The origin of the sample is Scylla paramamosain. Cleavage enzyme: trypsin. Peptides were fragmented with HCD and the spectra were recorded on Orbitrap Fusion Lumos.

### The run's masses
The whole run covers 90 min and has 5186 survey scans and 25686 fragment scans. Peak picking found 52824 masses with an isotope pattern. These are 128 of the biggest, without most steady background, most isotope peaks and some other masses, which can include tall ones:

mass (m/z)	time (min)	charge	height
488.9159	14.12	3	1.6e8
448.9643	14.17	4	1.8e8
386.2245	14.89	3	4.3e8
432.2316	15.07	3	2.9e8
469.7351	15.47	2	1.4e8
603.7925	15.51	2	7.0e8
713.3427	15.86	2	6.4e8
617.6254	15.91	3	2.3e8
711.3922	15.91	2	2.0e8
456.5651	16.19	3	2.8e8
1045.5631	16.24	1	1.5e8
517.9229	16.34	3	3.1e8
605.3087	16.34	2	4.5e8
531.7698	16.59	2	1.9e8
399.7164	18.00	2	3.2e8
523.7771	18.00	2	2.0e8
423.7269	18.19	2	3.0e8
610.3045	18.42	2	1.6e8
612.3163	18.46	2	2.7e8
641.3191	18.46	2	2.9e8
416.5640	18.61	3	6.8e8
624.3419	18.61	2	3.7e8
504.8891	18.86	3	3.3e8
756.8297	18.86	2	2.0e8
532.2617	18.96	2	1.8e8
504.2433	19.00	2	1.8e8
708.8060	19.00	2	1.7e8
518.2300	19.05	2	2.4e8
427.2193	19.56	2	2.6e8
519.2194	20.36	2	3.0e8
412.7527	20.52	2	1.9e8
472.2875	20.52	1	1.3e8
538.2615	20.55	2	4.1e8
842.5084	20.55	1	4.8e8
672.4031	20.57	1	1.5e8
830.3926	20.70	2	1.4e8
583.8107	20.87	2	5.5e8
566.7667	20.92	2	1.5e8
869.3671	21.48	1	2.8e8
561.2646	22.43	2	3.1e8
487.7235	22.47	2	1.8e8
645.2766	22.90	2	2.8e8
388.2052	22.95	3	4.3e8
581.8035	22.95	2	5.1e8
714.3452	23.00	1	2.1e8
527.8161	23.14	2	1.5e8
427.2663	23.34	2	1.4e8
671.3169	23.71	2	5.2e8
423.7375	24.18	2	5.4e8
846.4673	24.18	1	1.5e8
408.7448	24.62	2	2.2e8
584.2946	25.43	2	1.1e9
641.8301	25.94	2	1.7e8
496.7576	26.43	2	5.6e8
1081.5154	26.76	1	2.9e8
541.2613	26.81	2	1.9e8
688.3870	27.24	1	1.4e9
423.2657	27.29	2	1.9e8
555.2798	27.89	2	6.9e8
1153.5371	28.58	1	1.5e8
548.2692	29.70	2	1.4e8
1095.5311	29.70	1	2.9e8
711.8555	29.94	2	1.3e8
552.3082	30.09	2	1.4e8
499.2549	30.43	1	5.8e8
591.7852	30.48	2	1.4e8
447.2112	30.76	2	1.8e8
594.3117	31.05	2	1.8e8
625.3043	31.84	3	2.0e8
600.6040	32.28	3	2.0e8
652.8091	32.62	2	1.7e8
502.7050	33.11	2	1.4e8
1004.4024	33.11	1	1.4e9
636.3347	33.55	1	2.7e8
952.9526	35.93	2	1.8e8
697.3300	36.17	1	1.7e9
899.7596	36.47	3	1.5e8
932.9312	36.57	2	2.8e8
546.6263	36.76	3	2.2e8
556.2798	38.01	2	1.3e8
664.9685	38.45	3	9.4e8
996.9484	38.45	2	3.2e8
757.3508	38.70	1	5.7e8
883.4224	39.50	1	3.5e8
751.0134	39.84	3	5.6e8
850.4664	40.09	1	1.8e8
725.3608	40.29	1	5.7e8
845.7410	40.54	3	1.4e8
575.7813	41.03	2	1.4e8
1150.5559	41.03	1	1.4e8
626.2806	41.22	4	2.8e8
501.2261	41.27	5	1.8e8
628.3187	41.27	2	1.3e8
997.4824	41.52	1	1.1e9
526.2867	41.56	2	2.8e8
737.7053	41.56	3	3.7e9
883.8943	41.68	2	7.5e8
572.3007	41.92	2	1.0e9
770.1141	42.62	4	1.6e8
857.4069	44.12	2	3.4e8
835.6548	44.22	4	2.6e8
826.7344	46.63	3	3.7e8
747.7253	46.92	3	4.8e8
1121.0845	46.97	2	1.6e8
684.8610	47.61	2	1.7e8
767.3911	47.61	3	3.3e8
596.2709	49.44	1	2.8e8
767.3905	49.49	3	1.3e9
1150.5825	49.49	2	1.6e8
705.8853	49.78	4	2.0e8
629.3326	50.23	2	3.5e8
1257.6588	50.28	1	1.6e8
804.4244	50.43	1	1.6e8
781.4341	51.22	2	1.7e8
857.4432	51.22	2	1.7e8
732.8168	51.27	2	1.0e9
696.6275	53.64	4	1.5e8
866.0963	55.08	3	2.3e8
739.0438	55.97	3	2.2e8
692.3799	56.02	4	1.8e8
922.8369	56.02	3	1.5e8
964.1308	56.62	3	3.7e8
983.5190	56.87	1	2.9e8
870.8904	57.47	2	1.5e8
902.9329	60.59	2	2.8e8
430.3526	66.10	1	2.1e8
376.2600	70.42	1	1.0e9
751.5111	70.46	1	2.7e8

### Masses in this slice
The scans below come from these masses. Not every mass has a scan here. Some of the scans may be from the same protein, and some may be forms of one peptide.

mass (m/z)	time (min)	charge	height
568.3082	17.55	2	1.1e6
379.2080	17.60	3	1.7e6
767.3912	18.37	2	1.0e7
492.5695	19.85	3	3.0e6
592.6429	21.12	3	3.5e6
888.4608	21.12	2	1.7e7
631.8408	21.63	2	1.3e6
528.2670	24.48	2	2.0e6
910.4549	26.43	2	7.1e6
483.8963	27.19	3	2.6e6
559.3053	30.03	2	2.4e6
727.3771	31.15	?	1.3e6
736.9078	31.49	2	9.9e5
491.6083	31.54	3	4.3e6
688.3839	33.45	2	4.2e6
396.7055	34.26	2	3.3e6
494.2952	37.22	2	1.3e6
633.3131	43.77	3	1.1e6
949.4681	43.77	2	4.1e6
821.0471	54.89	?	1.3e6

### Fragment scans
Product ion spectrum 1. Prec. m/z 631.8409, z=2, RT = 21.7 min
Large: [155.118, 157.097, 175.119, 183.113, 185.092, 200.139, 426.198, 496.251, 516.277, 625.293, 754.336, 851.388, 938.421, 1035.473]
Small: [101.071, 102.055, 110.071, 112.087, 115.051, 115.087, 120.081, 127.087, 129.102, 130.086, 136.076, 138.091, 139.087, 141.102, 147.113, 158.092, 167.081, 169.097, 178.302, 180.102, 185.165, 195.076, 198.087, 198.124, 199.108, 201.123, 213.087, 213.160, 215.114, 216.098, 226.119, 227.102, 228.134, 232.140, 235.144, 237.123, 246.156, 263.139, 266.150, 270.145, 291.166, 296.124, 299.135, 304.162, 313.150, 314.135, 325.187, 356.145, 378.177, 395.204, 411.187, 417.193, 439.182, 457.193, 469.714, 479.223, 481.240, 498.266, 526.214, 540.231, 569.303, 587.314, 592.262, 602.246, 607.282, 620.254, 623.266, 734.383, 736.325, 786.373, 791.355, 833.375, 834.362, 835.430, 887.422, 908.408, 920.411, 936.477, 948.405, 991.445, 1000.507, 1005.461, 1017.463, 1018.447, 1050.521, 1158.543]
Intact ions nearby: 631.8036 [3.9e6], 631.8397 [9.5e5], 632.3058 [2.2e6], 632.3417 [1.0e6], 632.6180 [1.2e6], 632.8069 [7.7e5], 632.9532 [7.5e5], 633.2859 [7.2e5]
Explained peaks:
| m/z | ion |
|---|---|
| 516.277 | y5+ |
| 185.165 | a2+ |
| 291.166 | y3+ |
| 587.314 | y6+ |
| 120.081 | F immonium |
| 129.102 | y1-H2O+ |
| 213.160 | b2+ |
| 734.383 | y7+ |
| 835.430 | y8+ |
| 498.266 | y5-H2O+ |
| 936.477 | y9+ |
| 1050.521 | y10+ |
| 147.113 | y1+ |
| 101.071 | Q immonium |
| 130.086 | y1-NH3+ |
| 569.303 | y6-H2O+ |
Candidate sequences:
1) VLNTTFAPQSGK (90%)
Protein: Voltage-dependent anion-selective channel protein 3 (O3P69_020226, A0AAW0TLF0)

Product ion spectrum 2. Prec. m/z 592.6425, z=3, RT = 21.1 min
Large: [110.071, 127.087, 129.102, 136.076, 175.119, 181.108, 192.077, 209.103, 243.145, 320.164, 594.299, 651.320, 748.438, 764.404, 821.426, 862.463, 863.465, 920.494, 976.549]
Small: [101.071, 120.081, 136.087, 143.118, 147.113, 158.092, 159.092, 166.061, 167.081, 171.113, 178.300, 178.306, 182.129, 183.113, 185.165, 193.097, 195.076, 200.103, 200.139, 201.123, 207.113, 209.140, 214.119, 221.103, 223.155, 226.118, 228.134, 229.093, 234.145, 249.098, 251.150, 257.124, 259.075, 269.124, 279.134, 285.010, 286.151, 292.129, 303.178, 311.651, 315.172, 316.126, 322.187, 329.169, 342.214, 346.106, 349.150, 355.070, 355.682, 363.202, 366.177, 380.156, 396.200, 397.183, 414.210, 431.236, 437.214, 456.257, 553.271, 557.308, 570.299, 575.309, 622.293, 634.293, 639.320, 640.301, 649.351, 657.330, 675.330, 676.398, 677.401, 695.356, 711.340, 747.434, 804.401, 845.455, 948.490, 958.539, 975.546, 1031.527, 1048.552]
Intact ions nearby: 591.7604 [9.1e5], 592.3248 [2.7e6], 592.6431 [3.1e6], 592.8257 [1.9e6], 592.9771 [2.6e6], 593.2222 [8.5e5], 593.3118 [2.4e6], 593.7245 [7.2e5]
Explained peaks:
| m/z | ion |
|---|---|
| 821.426 | y7+ |
| 651.320 | y5+ |
| 920.494 | y8+ |
| 175.119 | y1+ |
| 320.164 | b6-H2O++ |
| 136.076 | Y immonium |
| 243.145 | b2+ |
| 764.404 | y6+ |
| 594.299 | y4+ |
| 101.071 | Q immonium |
| 226.118 | b2-NH3+ |
| 1048.552 | y9+ |
| 431.236 | y3+ |
| 143.118 | GL-CO internal |
| 570.299 | b5+ |
| 200.103 | AQ internal |
| 303.178 | y2+ |
| 342.214 | b3+ |
| 158.092 | y1-NH3+ |
| 200.139 | QV-CO internal |
| 286.151 | y2-NH3+ |
| 657.330 | b6+ |
| 329.169 | b6++ |
| 639.320 | b6-H2O+ |
| 1031.527 | y9-NH3+ |
| 804.401 | y7-NH3+ |
| 228.134 | QV internal |
| 640.301 | b6-NH3+ |
| 456.257 | b4+ |
| 553.271 | b5-NH3+ |
| 229.093 | NN internal |
| 355.682 | b7-H2O++ |
| 414.210 | y3-NH3+ |
| 214.119 | VN internal |
| 349.150 | GYQ internal |
| 171.113 | GL internal |
| 634.293 | y5-NH3+ |
| 711.340 | b7-NH3+ |
| 292.129 | YQ internal |
| 316.126 | NNS internal |
| 257.124 | QQ internal |
Candidate sequences:
1) AK[Carbamyl]VNNSAQVGLGYQQR (85%)
Protein: Voltage-dependent anion-selective channel protein 3 (O3P69_020226, A0AAW0TLF0)

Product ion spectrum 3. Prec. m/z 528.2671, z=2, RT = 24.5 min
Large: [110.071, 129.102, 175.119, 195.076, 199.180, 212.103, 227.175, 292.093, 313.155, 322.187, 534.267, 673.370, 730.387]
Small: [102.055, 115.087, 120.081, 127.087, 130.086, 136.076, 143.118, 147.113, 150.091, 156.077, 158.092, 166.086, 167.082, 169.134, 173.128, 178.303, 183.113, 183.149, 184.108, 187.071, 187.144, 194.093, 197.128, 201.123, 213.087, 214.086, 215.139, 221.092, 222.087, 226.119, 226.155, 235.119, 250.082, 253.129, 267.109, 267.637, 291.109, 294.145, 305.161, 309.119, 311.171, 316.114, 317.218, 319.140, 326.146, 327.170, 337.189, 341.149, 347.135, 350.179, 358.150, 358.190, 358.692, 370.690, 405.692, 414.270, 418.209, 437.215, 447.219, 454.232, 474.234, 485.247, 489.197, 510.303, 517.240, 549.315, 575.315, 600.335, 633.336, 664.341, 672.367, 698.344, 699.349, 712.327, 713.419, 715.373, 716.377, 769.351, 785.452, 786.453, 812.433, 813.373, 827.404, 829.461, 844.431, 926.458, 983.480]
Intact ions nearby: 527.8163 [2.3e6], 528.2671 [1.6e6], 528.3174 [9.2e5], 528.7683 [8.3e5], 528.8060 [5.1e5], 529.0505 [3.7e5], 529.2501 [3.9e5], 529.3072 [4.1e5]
Explained peaks:
| m/z | ion |
|---|---|
| 322.187 | y2+ |
| 730.387 | y6+ |
| 534.267 | y4+ |
| 212.103 | b2+ |
| 175.119 | y1+ |
| 195.076 | b2-NH3+ |
| 120.081 | F immonium |
| 517.240 | y4-NH3+ |
| 309.119 | b3-NH3+ |
| 169.134 | PV-CO internal |
| 844.431 | y7+ |
| 305.161 | y2-NH3+ |
| 197.128 | PV internal |
| 184.108 | a2+ |
| 213.087 | PD internal |
| 158.092 | y1-NH3+ |
| 633.336 | y5+ |
| 267.637 | y4++ |
| 827.404 | y7-NH3+ |
| 326.146 | b3+ |
| 194.093 | b2-H2O+ |
| 437.215 | y3+ |
| 311.171 | NPV internal |
Candidate sequences:
1) NPNPVPDFR (99%)
Protein: Hemocytin (O3P69_017069, A0AAW0TU39)

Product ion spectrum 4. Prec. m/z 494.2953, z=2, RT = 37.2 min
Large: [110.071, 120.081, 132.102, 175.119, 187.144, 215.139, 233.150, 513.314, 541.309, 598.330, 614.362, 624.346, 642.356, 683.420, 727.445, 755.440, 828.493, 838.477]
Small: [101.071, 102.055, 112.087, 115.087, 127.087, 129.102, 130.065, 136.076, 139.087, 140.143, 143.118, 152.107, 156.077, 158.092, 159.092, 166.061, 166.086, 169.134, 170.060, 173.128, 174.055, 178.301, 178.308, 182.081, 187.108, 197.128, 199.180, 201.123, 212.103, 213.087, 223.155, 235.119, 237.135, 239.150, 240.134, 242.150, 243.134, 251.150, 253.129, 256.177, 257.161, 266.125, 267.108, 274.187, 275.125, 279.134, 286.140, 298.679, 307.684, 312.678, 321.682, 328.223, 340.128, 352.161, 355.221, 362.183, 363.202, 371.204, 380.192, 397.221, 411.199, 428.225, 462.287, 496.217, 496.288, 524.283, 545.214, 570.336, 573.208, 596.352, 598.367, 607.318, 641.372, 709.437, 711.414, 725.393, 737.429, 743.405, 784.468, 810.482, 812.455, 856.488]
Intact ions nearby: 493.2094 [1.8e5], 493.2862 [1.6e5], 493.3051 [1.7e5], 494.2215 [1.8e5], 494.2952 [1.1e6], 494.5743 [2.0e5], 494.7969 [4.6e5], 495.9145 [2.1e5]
Explained peaks:
| m/z | ion |
|---|---|
| 727.445 | a7+ |
| 642.356 | b6+ |
| 624.346 | b6-H2O+ |
| 233.150 | y2+ |
| 755.440 | b7+ |
| 614.362 | a6+ |
| 513.314 | a5+ |
| 132.102 | y1+ |
| 541.309 | b5+ |
| 828.493 | a8+ |
| 215.139 | y2-H2O+ |
| 838.477 | b8-H2O+ |
| 239.150 | b2-NH3+ |
| 428.225 | b4+ |
| 411.199 | b4-NH3+ |
| 856.488 | b8+ |
| 737.429 | b7-H2O+ |
| 256.177 | b2+ |
| 371.204 | b3+ |
| 321.682 | b6++ |
| 328.223 | y3-H2O+ |
| 524.283 | b5-NH3+ |
| 312.678 | b6-H2O++ |
| 112.087 | R-NH3 immonium |
| 286.140 | DGI internal |
Candidate sequences:
1) VRDGITLTL (99%)
Protein: Voltage-dependent anion-selective channel protein 3 (O3P69_020226, A0AAW0TLF0)

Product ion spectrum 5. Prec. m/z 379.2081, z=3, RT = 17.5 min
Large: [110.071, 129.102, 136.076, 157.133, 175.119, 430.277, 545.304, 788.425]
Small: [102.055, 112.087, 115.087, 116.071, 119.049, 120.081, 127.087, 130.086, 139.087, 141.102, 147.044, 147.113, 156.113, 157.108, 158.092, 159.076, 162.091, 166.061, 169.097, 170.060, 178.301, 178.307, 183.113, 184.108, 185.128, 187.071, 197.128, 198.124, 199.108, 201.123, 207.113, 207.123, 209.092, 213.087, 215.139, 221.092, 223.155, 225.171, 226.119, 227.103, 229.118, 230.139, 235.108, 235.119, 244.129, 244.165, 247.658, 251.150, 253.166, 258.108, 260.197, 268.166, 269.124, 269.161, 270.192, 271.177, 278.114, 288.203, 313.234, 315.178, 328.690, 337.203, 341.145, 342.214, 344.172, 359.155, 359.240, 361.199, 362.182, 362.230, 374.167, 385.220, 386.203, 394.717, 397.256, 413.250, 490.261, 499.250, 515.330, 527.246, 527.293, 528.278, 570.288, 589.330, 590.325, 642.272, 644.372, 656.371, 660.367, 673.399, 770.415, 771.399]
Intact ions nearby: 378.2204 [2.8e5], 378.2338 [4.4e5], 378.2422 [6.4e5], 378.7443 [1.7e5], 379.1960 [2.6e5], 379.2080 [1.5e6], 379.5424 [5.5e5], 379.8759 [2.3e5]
Explained peaks:
| m/z | ion |
|---|---|
| 136.076 | Y immonium |
| 545.304 | y5+ |
| 430.277 | y4+ |
| 175.119 | y1+ |
| 157.133 | AL-CO internal |
| 788.425 | y7+ |
| 207.113 | a2+ |
| 673.399 | y6+ |
| 288.203 | y2+ |
| 359.240 | y3+ |
| 271.177 | y2-NH3+ |
| 158.092 | y1-NH3+ |
| 244.129 | DK internal |
| 258.108 | DAA internal |
| 185.128 | AL internal |
| 112.087 | R-NH3 immonium |
| 201.123 | LD-CO internal |
| 187.071 | DA internal |
| 157.108 | y1-H2O+ |
| 342.214 | y3-NH3+ |
| 337.203 | y6++ |
| 528.278 | y5-NH3+ |
| 359.155 | DKD internal |
| 771.399 | y7-NH3+ |
| 235.108 | b2+ |
| 159.076 | DA-CO internal |
| 270.192 | y2-H2O+ |
| 328.690 | y6-NH3++ |
| 229.118 | LD internal |
| 656.371 | y6-NH3+ |
| 394.717 | y7++ |
| 413.250 | y4-NH3+ |
| 770.415 | y7-H2O+ |
| 527.293 | y5-H2O+ |
| 386.203 | y7-NH3++ |
Candidate sequences:
1) YALDKDAALR (99%)
Protein: Voltage-dependent anion-selective channel protein 3 (O3P69_020226, A0AAW0TLF0)

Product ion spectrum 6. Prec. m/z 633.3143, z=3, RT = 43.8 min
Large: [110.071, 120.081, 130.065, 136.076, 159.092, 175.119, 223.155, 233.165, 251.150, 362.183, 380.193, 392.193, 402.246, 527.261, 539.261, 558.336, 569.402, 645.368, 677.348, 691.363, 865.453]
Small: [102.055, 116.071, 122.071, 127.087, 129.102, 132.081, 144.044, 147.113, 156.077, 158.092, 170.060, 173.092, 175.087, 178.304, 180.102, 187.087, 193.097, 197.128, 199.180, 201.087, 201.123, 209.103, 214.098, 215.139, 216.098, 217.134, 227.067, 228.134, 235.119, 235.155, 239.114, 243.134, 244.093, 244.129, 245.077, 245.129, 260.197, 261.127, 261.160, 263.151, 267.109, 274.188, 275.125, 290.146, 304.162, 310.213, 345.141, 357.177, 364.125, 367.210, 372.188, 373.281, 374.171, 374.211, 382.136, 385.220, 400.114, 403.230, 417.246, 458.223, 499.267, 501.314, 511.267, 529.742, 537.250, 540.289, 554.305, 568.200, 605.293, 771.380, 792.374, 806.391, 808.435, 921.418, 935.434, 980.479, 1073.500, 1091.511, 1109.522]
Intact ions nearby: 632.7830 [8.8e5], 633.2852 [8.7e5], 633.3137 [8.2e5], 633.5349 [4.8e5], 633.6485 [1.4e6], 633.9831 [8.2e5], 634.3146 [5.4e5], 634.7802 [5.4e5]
Explained peaks:
| m/z | ion |
|---|---|
| 645.368 | y6+ |
| 136.076 | Y immonium |
| 120.081 | F immonium |
| 175.119 | y1+ |
| 558.336 | y5+ |
| 865.453 | y8+ |
| 402.246 | y3+ |
| 233.165 | a2+ |
| 345.141 | TNE internal |
| 501.314 | y4+ |
| 808.435 | y7+ |
| 980.479 | y9+ |
| 605.293 | b5+ |
| 102.055 | E immonium |
| 158.092 | y1-NH3+ |
| 274.188 | y2+ |
| 261.160 | b2+ |
| 357.177 | NEL internal |
| 385.220 | y3-NH3+ |
| 458.223 | LTNE internal |
| 372.188 | SGVQ internal |
| 244.129 | SGV internal |
| 1109.522 | y10+ |
| 1091.511 | y10-H2O+ |
Candidate sequences:
1) FLTNELAEDGYSGVQVR (99%)
Protein: 40S ribosomal protein S3 (O3P69_017014, A0AAW0TU93)

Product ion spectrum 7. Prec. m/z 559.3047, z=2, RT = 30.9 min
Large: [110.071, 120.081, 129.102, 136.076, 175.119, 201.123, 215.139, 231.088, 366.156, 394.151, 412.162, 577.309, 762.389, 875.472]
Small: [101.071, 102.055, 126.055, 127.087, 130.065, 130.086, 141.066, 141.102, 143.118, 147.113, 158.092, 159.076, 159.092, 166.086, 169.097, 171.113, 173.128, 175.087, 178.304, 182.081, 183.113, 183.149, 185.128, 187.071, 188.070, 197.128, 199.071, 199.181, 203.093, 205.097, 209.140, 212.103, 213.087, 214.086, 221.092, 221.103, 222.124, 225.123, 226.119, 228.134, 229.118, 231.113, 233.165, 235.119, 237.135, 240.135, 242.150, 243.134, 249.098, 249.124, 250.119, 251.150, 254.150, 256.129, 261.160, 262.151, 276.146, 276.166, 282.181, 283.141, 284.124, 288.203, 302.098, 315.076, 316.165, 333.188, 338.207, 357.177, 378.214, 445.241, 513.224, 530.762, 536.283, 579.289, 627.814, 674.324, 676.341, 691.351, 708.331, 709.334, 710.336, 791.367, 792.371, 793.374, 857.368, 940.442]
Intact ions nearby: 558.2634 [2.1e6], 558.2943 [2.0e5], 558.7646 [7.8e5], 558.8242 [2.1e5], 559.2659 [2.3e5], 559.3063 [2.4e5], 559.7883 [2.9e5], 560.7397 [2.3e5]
Explained peaks:
| m/z | ion |
|---|---|
| 120.081 | F immonium |
| 175.119 | y1+ |
| 577.309 | y5+ |
| 762.389 | y7+ |
| 215.139 | a2+ |
| 875.472 | y8+ |
| 691.351 | y6+ |
| 243.134 | b2+ |
| 158.092 | y1-NH3+ |
| 262.151 | y2+ |
| 225.123 | b2-H2O+ |
| 102.055 | a1+ |
| 338.207 | b3-H2O+ |
| 674.324 | y6-NH3+ |
| 283.141 | ANP internal |
| 316.165 | PAF internal |
Candidate sequences:
1) ELIANPAFSR (98%)
Protein: Protein HTATIP2 (O3P69_000517, A0AAW0UWS9)

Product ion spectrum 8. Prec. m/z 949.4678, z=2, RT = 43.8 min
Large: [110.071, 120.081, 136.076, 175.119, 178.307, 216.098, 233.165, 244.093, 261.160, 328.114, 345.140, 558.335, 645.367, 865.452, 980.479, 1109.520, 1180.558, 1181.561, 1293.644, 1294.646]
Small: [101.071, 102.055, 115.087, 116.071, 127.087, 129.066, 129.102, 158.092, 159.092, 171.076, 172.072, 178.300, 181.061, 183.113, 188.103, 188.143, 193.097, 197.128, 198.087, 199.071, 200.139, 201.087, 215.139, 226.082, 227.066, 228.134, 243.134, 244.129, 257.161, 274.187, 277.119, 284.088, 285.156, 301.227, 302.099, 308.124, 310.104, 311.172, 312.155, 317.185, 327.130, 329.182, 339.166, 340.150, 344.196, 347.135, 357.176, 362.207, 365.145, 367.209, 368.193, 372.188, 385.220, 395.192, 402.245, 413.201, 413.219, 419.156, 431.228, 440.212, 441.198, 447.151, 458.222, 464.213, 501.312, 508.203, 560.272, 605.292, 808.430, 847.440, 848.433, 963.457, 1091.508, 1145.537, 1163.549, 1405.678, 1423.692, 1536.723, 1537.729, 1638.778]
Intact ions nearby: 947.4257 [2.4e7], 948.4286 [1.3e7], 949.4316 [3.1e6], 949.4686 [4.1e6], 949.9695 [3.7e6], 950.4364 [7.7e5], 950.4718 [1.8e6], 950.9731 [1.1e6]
Same neutral mass as scan 6, in a different charge state and at about the same time. Recurring here: scan 6's y3+, y4+, y5+, y6+, y7+, y8+, y9+ and y10+.
Explained peaks:
| m/z | ion |
|---|---|
| 865.452 | y8+ |
| 120.081 | F immonium |
| 233.165 | a2+ |
| 1181.561 | y11+ M+1 |
| 175.119 | y1+ |
| 216.098 | TN internal |
| 1180.558 | y11+ |
| 345.140 | TNE internal |
| 244.093 | NE internal |
| 980.479 | y9+ |
| 1109.520 | y10+ |
| 261.160 | b2+ |
| 645.367 | y6+ |
| 558.335 | y5+ |
| 136.076 | Y immonium |
| 1293.644 | y12+ |
| 402.245 | y3+ |
| 158.092 | y1-NH3+ |
| 226.082 | NE-H2O internal |
| 215.139 | LT internal |
| 274.187 | y2+ |
| 357.176 | NEL internal |
| 385.220 | y3-NH3+ |
| 344.196 | b3-H2O+ |
| 257.161 | y2-NH3+ |
| 1091.508 | y10-H2O+ |
| 228.134 | VQ internal |
| 339.166 | NEL-H2O internal |
| 285.156 | GVQ internal |
| 197.128 | LT-H2O internal |
| 327.130 | TNE-H2O internal |
| 372.188 | SGVQ internal |
| 198.087 | TN-H2O internal |
| 808.430 | y7+ |
| 362.207 | b3+ |
| 458.222 | LTNE internal |
| 244.129 | SGV internal |
| 311.172 | LTN-H2O internal |
| 243.134 | EL internal |
| 308.124 | GYS internal |
| 201.087 | AE internal |
| 848.433 | y8-NH3+ |
| 188.103 | TN-CO internal |
| 501.312 | y4+ |
| 329.182 | LTN internal |
| 847.440 | y8-H2O+ |
| 102.055 | E immonium |
| 200.139 | VQ-CO internal |
| 284.088 | EDG-H2O internal |
| 605.292 | b5+ |
| 365.145 | GYSG internal |
| 1536.723 | y14+ |
| 963.457 | y9-NH3+ |
| 101.071 | Q immonium |
| 302.099 | EDG internal |
Candidate sequences:
1) FLTNELAEDGYSGVQVR (99%)
Protein: 40S ribosomal protein S3 (O3P69_017014, A0AAW0TU93)

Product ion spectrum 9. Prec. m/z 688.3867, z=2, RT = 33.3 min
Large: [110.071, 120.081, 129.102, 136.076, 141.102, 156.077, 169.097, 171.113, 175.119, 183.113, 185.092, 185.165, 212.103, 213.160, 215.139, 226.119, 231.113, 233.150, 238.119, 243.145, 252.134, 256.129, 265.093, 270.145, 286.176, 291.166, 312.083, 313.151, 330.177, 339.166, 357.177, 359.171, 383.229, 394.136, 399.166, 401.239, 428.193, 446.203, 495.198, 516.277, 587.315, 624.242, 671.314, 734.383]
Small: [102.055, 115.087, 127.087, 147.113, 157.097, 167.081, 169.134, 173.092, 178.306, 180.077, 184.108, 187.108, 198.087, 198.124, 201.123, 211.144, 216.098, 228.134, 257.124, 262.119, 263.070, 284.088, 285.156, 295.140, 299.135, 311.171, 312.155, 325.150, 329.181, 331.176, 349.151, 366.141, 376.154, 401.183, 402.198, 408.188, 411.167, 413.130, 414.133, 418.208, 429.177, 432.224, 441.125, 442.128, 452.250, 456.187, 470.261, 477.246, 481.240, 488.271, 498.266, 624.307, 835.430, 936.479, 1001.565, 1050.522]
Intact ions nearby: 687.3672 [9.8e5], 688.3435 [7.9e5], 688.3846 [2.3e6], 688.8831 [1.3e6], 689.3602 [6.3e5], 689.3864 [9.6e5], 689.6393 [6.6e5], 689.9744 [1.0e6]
Compared with scan 1, the neutral mass is about 113.09 Da heavier. Shared peaks include scan 1's y1+, y3+, y5+, y6+, y7+, y8+, y9+ and y10+.
Explained peaks:
| m/z | ion |
|---|---|
| 516.277 | y5+ |
| 185.165 | a2+ |
| 120.081 | F immonium |
| 213.160 | b2+ |
| 587.315 | y6+ |
| 291.166 | y3+ |
| 129.102 | y1-H2O+ |
| 313.151 | PQS internal |
| 734.383 | y7+ |
| 498.266 | y5-H2O+ |
| 835.430 | y8+ |
| 285.156 | y6-H2O++ |
| 295.140 | PQS-H2O internal |
| 329.181 | LNT internal |
| 936.479 | y9+ |
| 147.113 | y1+ |
| 402.198 | y4-NH3+ |
| 1050.522 | y10+ |
| 311.171 | LNT-H2O internal |
| 187.108 | y2-NH3+ |
Candidate sequences:
1) LVLNTTFAPQSGK (90%)
Protein: Voltage-dependent anion-selective channel protein 3 (O3P69_020226, A0AAW0TLF0)

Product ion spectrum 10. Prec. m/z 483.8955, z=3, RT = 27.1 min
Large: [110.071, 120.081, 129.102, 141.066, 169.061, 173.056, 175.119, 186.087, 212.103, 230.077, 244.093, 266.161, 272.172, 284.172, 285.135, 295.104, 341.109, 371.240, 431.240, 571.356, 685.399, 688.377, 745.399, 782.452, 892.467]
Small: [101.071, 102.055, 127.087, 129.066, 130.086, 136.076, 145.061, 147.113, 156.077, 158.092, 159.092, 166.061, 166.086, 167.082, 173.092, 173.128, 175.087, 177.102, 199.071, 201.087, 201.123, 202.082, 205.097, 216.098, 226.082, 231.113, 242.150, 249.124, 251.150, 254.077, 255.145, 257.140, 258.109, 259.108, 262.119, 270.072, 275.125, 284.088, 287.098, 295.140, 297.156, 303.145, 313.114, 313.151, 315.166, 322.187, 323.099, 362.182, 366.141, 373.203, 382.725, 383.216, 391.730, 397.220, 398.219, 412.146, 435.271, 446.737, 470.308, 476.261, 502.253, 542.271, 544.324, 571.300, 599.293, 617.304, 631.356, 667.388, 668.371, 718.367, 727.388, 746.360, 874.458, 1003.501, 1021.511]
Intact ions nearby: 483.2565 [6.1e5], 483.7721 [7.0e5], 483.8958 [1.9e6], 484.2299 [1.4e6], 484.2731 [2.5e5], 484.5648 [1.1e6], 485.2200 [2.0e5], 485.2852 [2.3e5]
Explained peaks:
| m/z | ion |
|---|---|
| 120.081 | F immonium |
| 745.399 | y7+ |
| 284.172 | y2+ |
| 110.071 | H immonium |
| 892.467 | y8+ |
| 266.161 | y2-H2O+ |
| 431.240 | y3+ |
| 169.061 | b2-NH3+ |
| 688.377 | y6+ |
| 244.093 | DGA internal |
| 341.109 | b4-NH3+ |
| 129.102 | y1-H2O+ |
| 186.087 | b2+ |
| 102.055 | E immonium |
| 147.113 | y1+ |
| 631.356 | y5+ |
| 544.324 | y4+ |
| 727.388 | y7-H2O+ |
| 158.092 | a2+ |
| 1021.511 | y9+ |
| 1003.501 | y9-H2O+ |
| 502.253 | y9-H2O++ |
| 287.098 | NDG internal |
| 446.737 | y8++ |
| 398.219 | LFH internal |
| 130.086 | y1-NH3+ |
| 284.088 | b3-NH3+ |
| 202.082 | GGS internal |
| 373.203 | y7++ |
| 258.109 | GAE internal |
| 874.458 | y8-H2O+ |
| 262.119 | FGG internal |
| 315.166 | GGSL internal |
| 412.146 | b5-NH3+ |
Candidate sequences:
1) ANDGAEFGGSLFHK (99%)
Protein: Voltage-dependent anion-selective channel protein 3 (O3P69_020226, A0AAW0TLF0)

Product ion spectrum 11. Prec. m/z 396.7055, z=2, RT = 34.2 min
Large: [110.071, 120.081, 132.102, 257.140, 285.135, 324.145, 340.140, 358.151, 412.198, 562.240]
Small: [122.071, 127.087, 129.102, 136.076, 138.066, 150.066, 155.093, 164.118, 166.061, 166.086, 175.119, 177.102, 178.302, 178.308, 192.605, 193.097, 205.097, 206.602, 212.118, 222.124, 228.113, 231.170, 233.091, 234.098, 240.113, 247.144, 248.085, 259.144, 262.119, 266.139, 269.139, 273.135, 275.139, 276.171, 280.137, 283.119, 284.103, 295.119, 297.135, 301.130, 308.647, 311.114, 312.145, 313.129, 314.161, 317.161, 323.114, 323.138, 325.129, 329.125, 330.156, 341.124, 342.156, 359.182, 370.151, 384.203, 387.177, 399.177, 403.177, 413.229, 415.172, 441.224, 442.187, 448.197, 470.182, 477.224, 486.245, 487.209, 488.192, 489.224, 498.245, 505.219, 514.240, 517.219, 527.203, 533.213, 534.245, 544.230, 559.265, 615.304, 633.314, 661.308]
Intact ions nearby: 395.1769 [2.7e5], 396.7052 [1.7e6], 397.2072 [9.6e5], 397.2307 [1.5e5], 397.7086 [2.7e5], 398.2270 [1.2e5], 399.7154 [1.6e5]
Explained peaks:
| m/z | ion |
|---|---|
| 110.071 | H immonium |
| 340.140 | b3-H2O+ |
| 132.102 | y1+ |
| 358.151 | b3+ |
| 120.081 | F immonium |
| 285.135 | HF internal |
| 562.240 | b5+ |
| 257.140 | HF-CO internal |
| 342.156 | HFG internal |
| 534.245 | a5+ |
| 136.076 | Y immonium |
| 301.130 | YH internal |
| 505.219 | b4+ |
| 477.224 | a4+ |
| 193.097 | a2+ |
| 205.097 | FG internal |
| 633.314 | a6+ |
| 330.156 | a3+ |
| 273.135 | YH-CO internal |
| 544.230 | b5-H2O+ |
| 441.224 | HFGV internal |
| 448.197 | YHF internal |
| 177.102 | FG-CO internal |
| 487.209 | b4-H2O+ |
| 661.308 | b6+ |
| 231.170 | y2+ |
Candidate sequences:
1) GYHFGVL (70%)
Protein: Voltage-dependent anion-selective channel protein 3 (O3P69_020226, A0AAW0TLF0), if the peptide is right

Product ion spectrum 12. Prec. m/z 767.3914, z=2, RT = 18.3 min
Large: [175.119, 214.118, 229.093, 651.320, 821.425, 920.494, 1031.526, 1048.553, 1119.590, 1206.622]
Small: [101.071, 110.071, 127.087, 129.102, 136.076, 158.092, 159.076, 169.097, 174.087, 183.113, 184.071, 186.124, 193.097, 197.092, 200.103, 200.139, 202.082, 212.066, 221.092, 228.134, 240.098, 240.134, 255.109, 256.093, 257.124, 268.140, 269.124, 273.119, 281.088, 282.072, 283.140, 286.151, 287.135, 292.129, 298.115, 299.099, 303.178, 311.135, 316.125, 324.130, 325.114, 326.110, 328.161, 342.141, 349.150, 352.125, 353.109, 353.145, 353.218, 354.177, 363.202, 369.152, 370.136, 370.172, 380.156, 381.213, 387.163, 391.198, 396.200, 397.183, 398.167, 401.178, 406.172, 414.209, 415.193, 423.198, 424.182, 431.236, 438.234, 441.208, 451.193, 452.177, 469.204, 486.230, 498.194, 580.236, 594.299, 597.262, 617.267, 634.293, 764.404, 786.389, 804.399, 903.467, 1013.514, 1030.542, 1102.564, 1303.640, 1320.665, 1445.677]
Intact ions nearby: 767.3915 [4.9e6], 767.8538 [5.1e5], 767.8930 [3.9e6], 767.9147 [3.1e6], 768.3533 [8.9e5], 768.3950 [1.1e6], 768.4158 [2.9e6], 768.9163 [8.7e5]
Relative to scan 2, this peptide measures about 242.14 Da lighter. Shared peaks include scan 2's y2+, y3+, y4+, y5+, y6+, y7+, y8+ and y9+. Moved by the same mass: that scan's b4+ to 214.118 (b2+ here), b5+ to 328.161 (b3+ here), b6+ to 415.193 (b4+ here).
Explained peaks:
| m/z | ion |
|---|---|
| 821.425 | y7+ |
| 920.494 | y8+ |
| 1048.553 | y9+ |
| 651.320 | y5+ |
| 1119.590 | y10+ |
| 214.118 | b2+ |
| 175.119 | y1+ |
| 1206.622 | y11+ |
| 1031.526 | y9-NH3+ |
| 229.093 | NN internal |
| 764.404 | y6+ |
| 804.399 | y7-NH3+ |
| 298.115 | NNS-H2O internal |
| 397.183 | b4-H2O+ |
| 286.151 | y2-NH3+ |
| 202.082 | NS internal |
| 1320.665 | y12+ |
| 136.076 | Y immonium |
| 197.092 | b2-NH3+ |
| 303.178 | y2+ |
| 431.236 | y3+ |
| 594.299 | y4+ |
| 158.092 | y1-NH3+ |
| 414.209 | y3-NH3+ |
| 328.161 | b3+ |
| 269.124 | SAQ-H2O internal |
| 311.135 | b3-NH3+ |
| 193.097 | GY-CO internal |
| 273.119 | NSA internal |
| 228.134 | QV internal |
| 634.293 | y5-NH3+ |
| 349.150 | GYQ internal |
| 200.103 | AQ internal |
| 316.125 | NNS internal |
| 101.071 | Q immonium |
| 903.467 | y8-NH3+ |
| 184.071 | NS-H2O internal |
| 292.129 | YQ internal |
| 257.124 | QQ internal |
| 186.124 | a2+ |
| 221.092 | GY internal |
| 287.135 | SAQ internal |
| 255.109 | NSA-H2O internal |
| 1303.640 | y12-NH3+ |
| 391.198 | GLGY internal |
| 200.139 | QV-CO internal |
| 387.163 | NNSA internal |
| 159.076 | SA internal |
| 415.193 | b4+ |
| 398.167 | b4-NH3+ |
| 174.087 | NS-CO internal |
| 469.204 | b5-NH3+ |
| 486.230 | b5+ |
| 597.262 | b6-NH3+ |
| 1102.564 | y10-NH3+ |
| 401.178 | NSAQ internal |
Candidate sequences:
1) VNNSAQVGLGYQQR (99%)
Protein: Voltage-dependent anion-selective channel protein 3 (O3P69_020226, A0AAW0TLF0)

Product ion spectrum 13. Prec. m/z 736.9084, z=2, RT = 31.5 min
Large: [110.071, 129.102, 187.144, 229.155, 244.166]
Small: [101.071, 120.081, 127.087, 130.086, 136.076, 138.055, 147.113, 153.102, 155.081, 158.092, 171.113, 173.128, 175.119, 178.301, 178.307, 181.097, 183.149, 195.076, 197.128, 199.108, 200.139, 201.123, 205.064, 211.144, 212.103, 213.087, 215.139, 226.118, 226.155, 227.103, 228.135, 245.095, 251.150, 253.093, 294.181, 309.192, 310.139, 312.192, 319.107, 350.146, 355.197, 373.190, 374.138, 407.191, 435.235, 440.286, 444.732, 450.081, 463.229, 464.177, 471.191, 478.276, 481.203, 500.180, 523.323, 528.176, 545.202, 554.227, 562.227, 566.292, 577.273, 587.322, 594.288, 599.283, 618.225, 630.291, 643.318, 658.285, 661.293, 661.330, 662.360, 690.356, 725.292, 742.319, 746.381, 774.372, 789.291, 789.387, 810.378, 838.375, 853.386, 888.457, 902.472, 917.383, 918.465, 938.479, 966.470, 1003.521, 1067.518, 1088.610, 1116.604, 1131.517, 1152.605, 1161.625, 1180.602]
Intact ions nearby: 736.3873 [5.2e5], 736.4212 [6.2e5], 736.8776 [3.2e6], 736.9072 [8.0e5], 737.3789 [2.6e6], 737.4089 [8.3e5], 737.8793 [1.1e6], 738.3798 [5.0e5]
Explained peaks:
| m/z | ion |
|---|---|
| 129.102 | y1-H2O+ |
| 110.071 | H immonium |
| 244.166 | y2+ |
| 147.113 | y1+ |
| 171.113 | a2+ |
| 199.108 | b2+ |
| 181.097 | b2-H2O+ |
| 355.197 | y3-H2O+ |
| 226.155 | y2-H2O+ |
| 130.086 | y1-NH3+ |
| 294.181 | b3-H2O+ |
| 1161.625 | y10+ |
| 888.457 | b8+ |
| 661.330 | b6+ |
| 643.318 | b6-H2O+ |
| 312.192 | b3+ |
| 444.732 | b8++ |
Candidate sequences:
1) TPLPDHINIVEPK (90%)
Protein: 40S ribosomal protein S3 (O3P69_017014, A0AAW0TU93)

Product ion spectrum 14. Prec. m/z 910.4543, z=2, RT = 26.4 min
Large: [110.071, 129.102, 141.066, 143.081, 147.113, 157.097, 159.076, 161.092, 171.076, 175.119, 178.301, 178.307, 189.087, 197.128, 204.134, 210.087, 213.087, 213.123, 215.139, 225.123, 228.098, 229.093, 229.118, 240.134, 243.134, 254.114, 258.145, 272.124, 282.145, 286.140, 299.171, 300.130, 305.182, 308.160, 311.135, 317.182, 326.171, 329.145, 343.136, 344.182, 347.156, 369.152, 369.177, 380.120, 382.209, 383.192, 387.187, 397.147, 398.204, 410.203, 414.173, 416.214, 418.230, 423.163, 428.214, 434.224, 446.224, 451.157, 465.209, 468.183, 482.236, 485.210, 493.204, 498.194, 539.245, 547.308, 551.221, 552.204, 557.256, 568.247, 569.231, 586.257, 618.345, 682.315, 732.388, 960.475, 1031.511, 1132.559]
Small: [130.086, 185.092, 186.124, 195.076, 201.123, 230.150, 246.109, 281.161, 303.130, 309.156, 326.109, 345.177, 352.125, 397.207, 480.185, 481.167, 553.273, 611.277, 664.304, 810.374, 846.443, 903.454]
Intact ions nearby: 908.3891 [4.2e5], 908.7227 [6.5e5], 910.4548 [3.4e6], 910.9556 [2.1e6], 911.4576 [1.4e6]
Explained peaks:
| m/z | ion |
|---|---|
| 305.182 | y3+ |
| 129.102 | y1-H2O+ |
| 547.308 | y5+ |
| 329.145 | b4-H2O+ |
| 416.214 | y4-H2O+ |
| 434.224 | y4+ |
| 204.134 | y2+ |
| 171.076 | b2-H2O+ |
| 258.145 | TGV internal |
| 326.171 | EIT-H2O internal |
| 228.098 | STG-H2O internal |
| 189.087 | b2+ |
| 960.475 | y10+ |
| 618.345 | y6+ |
| 300.130 | NNA internal |
| 387.187 | TGVE internal |
| 147.113 | y1+ |
| 1132.559 | y12+ |
| 347.156 | b4+ |
| 272.124 | b3-H2O+ |
| 428.214 | b5-H2O+ |
| 240.134 | TGV-H2O internal |
| 1031.511 | y11+ |
| 418.230 | a5+ |
| 161.092 | a2+ |
| 229.093 | GGN internal |
| 286.140 | GVE internal |
| 343.136 | GGNN internal |
| 299.171 | NAL internal |
| 557.256 | b6-H2O+ |
| 446.224 | b5+ |
| 344.182 | EIT internal |
| 732.388 | y7+ |
| 186.124 | y2-H2O+ |
| 345.177 | STGV internal |
| 130.086 | y1-NH3+ |
| 246.109 | STG internal |
| 903.454 | y9+ |
Candidate sequences:
1) TSTGVEITAGGNNALETGK (99%)
Protein: Voltage-dependent anion-selective channel protein 3 (O3P69_020226, A0AAW0TLF0)

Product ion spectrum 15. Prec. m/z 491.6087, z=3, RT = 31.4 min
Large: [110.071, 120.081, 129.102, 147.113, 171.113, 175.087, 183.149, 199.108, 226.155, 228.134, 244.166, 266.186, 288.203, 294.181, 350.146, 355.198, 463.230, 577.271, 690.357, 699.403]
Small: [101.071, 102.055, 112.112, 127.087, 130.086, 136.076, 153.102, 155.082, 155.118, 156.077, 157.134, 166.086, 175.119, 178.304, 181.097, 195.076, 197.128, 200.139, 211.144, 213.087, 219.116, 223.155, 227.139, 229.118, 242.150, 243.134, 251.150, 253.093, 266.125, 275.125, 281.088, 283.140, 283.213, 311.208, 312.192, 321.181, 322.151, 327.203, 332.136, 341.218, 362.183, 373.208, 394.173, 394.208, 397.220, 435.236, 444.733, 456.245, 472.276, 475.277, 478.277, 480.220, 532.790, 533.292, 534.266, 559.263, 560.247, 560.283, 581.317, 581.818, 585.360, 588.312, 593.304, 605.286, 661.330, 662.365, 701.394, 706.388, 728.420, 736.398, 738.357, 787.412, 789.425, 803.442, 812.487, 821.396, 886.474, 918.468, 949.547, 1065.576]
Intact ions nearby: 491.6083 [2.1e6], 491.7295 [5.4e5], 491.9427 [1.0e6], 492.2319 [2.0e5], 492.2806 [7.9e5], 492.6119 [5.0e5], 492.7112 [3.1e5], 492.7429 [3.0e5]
The same neutral mass as scan 13, in a different charge state and at about the same time. The peaks in common include that scan's b2+, b3+, b6+, b8++, y1+ and y2+.
Explained peaks:
| m/z | ion |
|---|---|
| 244.166 | y2+ |
| 110.071 | H immonium |
| 355.198 | y3-H2O+ |
| 350.146 | PDH internal |
| 690.357 | PDHINI internal |
| 171.113 | a2+ |
| 129.102 | y1-H2O+ |
| 577.271 | PDHIN internal |
| 294.181 | b3-H2O+ |
| 226.155 | y2-H2O+ |
| 147.113 | y1+ |
| 699.403 | y6+ |
| 463.230 | LPDH internal |
| 199.108 | b2+ |
| 581.818 | y10++ M+1 |
| 812.487 | y7+ |
| 475.277 | y8++ |
| 581.317 | y10++ |
| 130.086 | y1-NH3+ |
| 227.139 | y2-NH3+ |
| 181.097 | b2-H2O+ |
| 472.276 | y4+ |
| 312.192 | b3+ |
| 327.203 | NIV internal |
| 444.733 | b8++ |
| 585.360 | y5+ |
| 373.208 | y3+ |
| 560.283 | PLPDH internal |
| 949.547 | y8+ |
| 478.277 | HINI internal |
| 661.330 | b6+ |
| 456.245 | NIVE internal |
| 533.292 | y9++ M+1 |
| 532.790 | y9++ |
| 341.218 | INI internal |
| 480.220 | DHIN internal |
| 102.055 | E immonium |
Candidate sequences:
1) TPLPDHINIVEPK (99%)
Protein: 40S ribosomal protein S3 (O3P69_017014, A0AAW0TU93)

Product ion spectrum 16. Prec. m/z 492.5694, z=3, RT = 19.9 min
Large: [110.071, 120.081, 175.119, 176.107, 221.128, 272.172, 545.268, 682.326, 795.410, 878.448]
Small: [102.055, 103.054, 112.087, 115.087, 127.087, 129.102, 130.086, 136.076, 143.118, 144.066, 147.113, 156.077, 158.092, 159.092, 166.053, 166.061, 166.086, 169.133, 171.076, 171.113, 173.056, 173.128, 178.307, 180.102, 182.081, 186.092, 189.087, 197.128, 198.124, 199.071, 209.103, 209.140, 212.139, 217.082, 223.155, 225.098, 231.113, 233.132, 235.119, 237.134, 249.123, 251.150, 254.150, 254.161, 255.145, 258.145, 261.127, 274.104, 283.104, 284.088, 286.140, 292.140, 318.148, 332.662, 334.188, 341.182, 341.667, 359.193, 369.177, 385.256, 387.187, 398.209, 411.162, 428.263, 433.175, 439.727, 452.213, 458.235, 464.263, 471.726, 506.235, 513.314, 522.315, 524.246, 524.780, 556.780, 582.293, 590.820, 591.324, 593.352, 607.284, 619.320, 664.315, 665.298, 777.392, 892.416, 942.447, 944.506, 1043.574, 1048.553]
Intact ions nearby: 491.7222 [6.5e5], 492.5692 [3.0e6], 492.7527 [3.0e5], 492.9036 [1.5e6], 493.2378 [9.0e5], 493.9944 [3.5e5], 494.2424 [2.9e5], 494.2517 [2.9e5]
Explained peaks:
| m/z | ion |
|---|---|
| 120.081 | F immonium |
| 272.172 | y2+ |
| 682.326 | y6+ |
| 545.268 | y5+ |
| 110.071 | H immonium |
| 795.410 | y7+ |
| 175.119 | y1+ |
| 878.448 | y8-CH4SO+ |
| 221.128 | a2+ |
| 286.140 | DGL internal |
| 255.145 | y2-NH3+ |
| 341.667 | y6++ |
| 458.235 | y4+ |
| 274.104 | TDG internal |
| 411.162 | HSGE internal |
| 433.175 | DGLM[Oxidation] internal |
| 217.082 | TD internal |
| 189.087 | TD-CO internal |
| 249.123 | b2+ |
| 439.727 | y8-CH4SO++ |
| 524.780 | y10-CH4SO++ |
| 251.150 | IH internal |
| 158.092 | y1-NH3+ |
| 332.662 | y6-H2O++ |
| 225.098 | HS internal |
| 143.118 | GL-CO internal |
| 664.315 | y6-H2O+ |
| 199.071 | TD-H2O internal |
| 942.447 | y8+ |
| 318.148 | GLM[Oxidation] internal |
| 231.113 | b2-H2O+ |
| 233.132 | LM[Oxidation]-CO internal |
| 471.726 | y8++ |
| 665.298 | y6-NH3+ |
| 171.113 | GL internal |
| 556.780 | y10++ |
| 387.187 | TDGL internal |
| 261.127 | LM[Oxidation] internal |
| 223.155 | IH-CO internal |
| 1048.553 | y10-CH4SO+ |
| 254.161 | y2-H2O+ |
| 398.209 | y7++ |
| 102.055 | E immonium |
| 112.087 | R-NH3 immonium |
| 173.056 | DG internal |
Candidate sequences:
1) FTDGLM[Oxidation]IHSGEPR (99%)
Protein: 40S ribosomal protein S3 (O3P69_017014, A0AAW0TU93)

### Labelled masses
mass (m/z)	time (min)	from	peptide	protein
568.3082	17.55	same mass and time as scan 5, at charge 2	YALDKDAALR	Voltage-dependent anion-selective channel protein 3 (A0AAW0TLF0)
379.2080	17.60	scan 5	YALDKDAALR	Voltage-dependent anion-selective channel protein 3 (A0AAW0TLF0)
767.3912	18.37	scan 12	VNNSAQVGLGYQQR	Voltage-dependent anion-selective channel protein 3 (A0AAW0TLF0)
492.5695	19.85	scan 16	FTDGLM[Oxidation]IHSGEPR	40S ribosomal protein S3 (A0AAW0TU93)
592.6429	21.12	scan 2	AK[Carbamyl]VNNSAQVGLGYQQR	Voltage-dependent anion-selective channel protein 3 (A0AAW0TLF0)
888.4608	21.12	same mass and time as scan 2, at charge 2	AK[Carbamyl]VNNSAQVGLGYQQR	Voltage-dependent anion-selective channel protein 3 (A0AAW0TLF0)
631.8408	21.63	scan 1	VLNTTFAPQSGK	Voltage-dependent anion-selective channel protein 3 (A0AAW0TLF0)
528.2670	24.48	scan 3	NPNPVPDFR	Hemocytin (A0AAW0TU39)
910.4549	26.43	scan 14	TSTGVEITAGGNNALETGK	Voltage-dependent anion-selective channel protein 3 (A0AAW0TLF0)
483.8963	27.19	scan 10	ANDGAEFGGSLFHK	Voltage-dependent anion-selective channel protein 3 (A0AAW0TLF0)
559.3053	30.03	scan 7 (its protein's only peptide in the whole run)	ELIANPAFSR	Protein HTATIP2 (A0AAW0UWS9) (rests on one peptide)
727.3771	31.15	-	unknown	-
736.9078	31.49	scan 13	TPLPDHINIVEPK	40S ribosomal protein S3 (A0AAW0TU93)
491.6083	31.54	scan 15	TPLPDHINIVEPK	40S ribosomal protein S3 (A0AAW0TU93)
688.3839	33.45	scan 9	LVLNTTFAPQSGK	Voltage-dependent anion-selective channel protein 3 (A0AAW0TLF0)
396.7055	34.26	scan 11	GYHFGVL (uncertain)	Voltage-dependent anion-selective channel protein 3 (A0AAW0TLF0), if the peptide is right
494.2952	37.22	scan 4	VRDGITLTL	Voltage-dependent anion-selective channel protein 3 (A0AAW0TLF0)
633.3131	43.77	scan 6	FLTNELAEDGYSGVQVR	40S ribosomal protein S3 (A0AAW0TU93)
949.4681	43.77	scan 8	FLTNELAEDGYSGVQVR	40S ribosomal protein S3 (A0AAW0TU93)
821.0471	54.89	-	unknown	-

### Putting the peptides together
- Scans 1, 2, 4, 5, 9, 10, 12 and 14: 8 peptides of Voltage-dependent anion-selective channel protein 3 (O3P69_020226, A0AAW0TLF0). These scans cover residues 34-52, 96-108, 183-196 and 224-258 of its 282 residues. Scan 11 may belong here too.
- Scans 6, 8, 13, 15 and 16: 3 peptides of 40S ribosomal protein S3 (O3P69_017014, A0AAW0TU93). These scans cover residues 24-40, 152-164 and 202-214 of its 247 residues.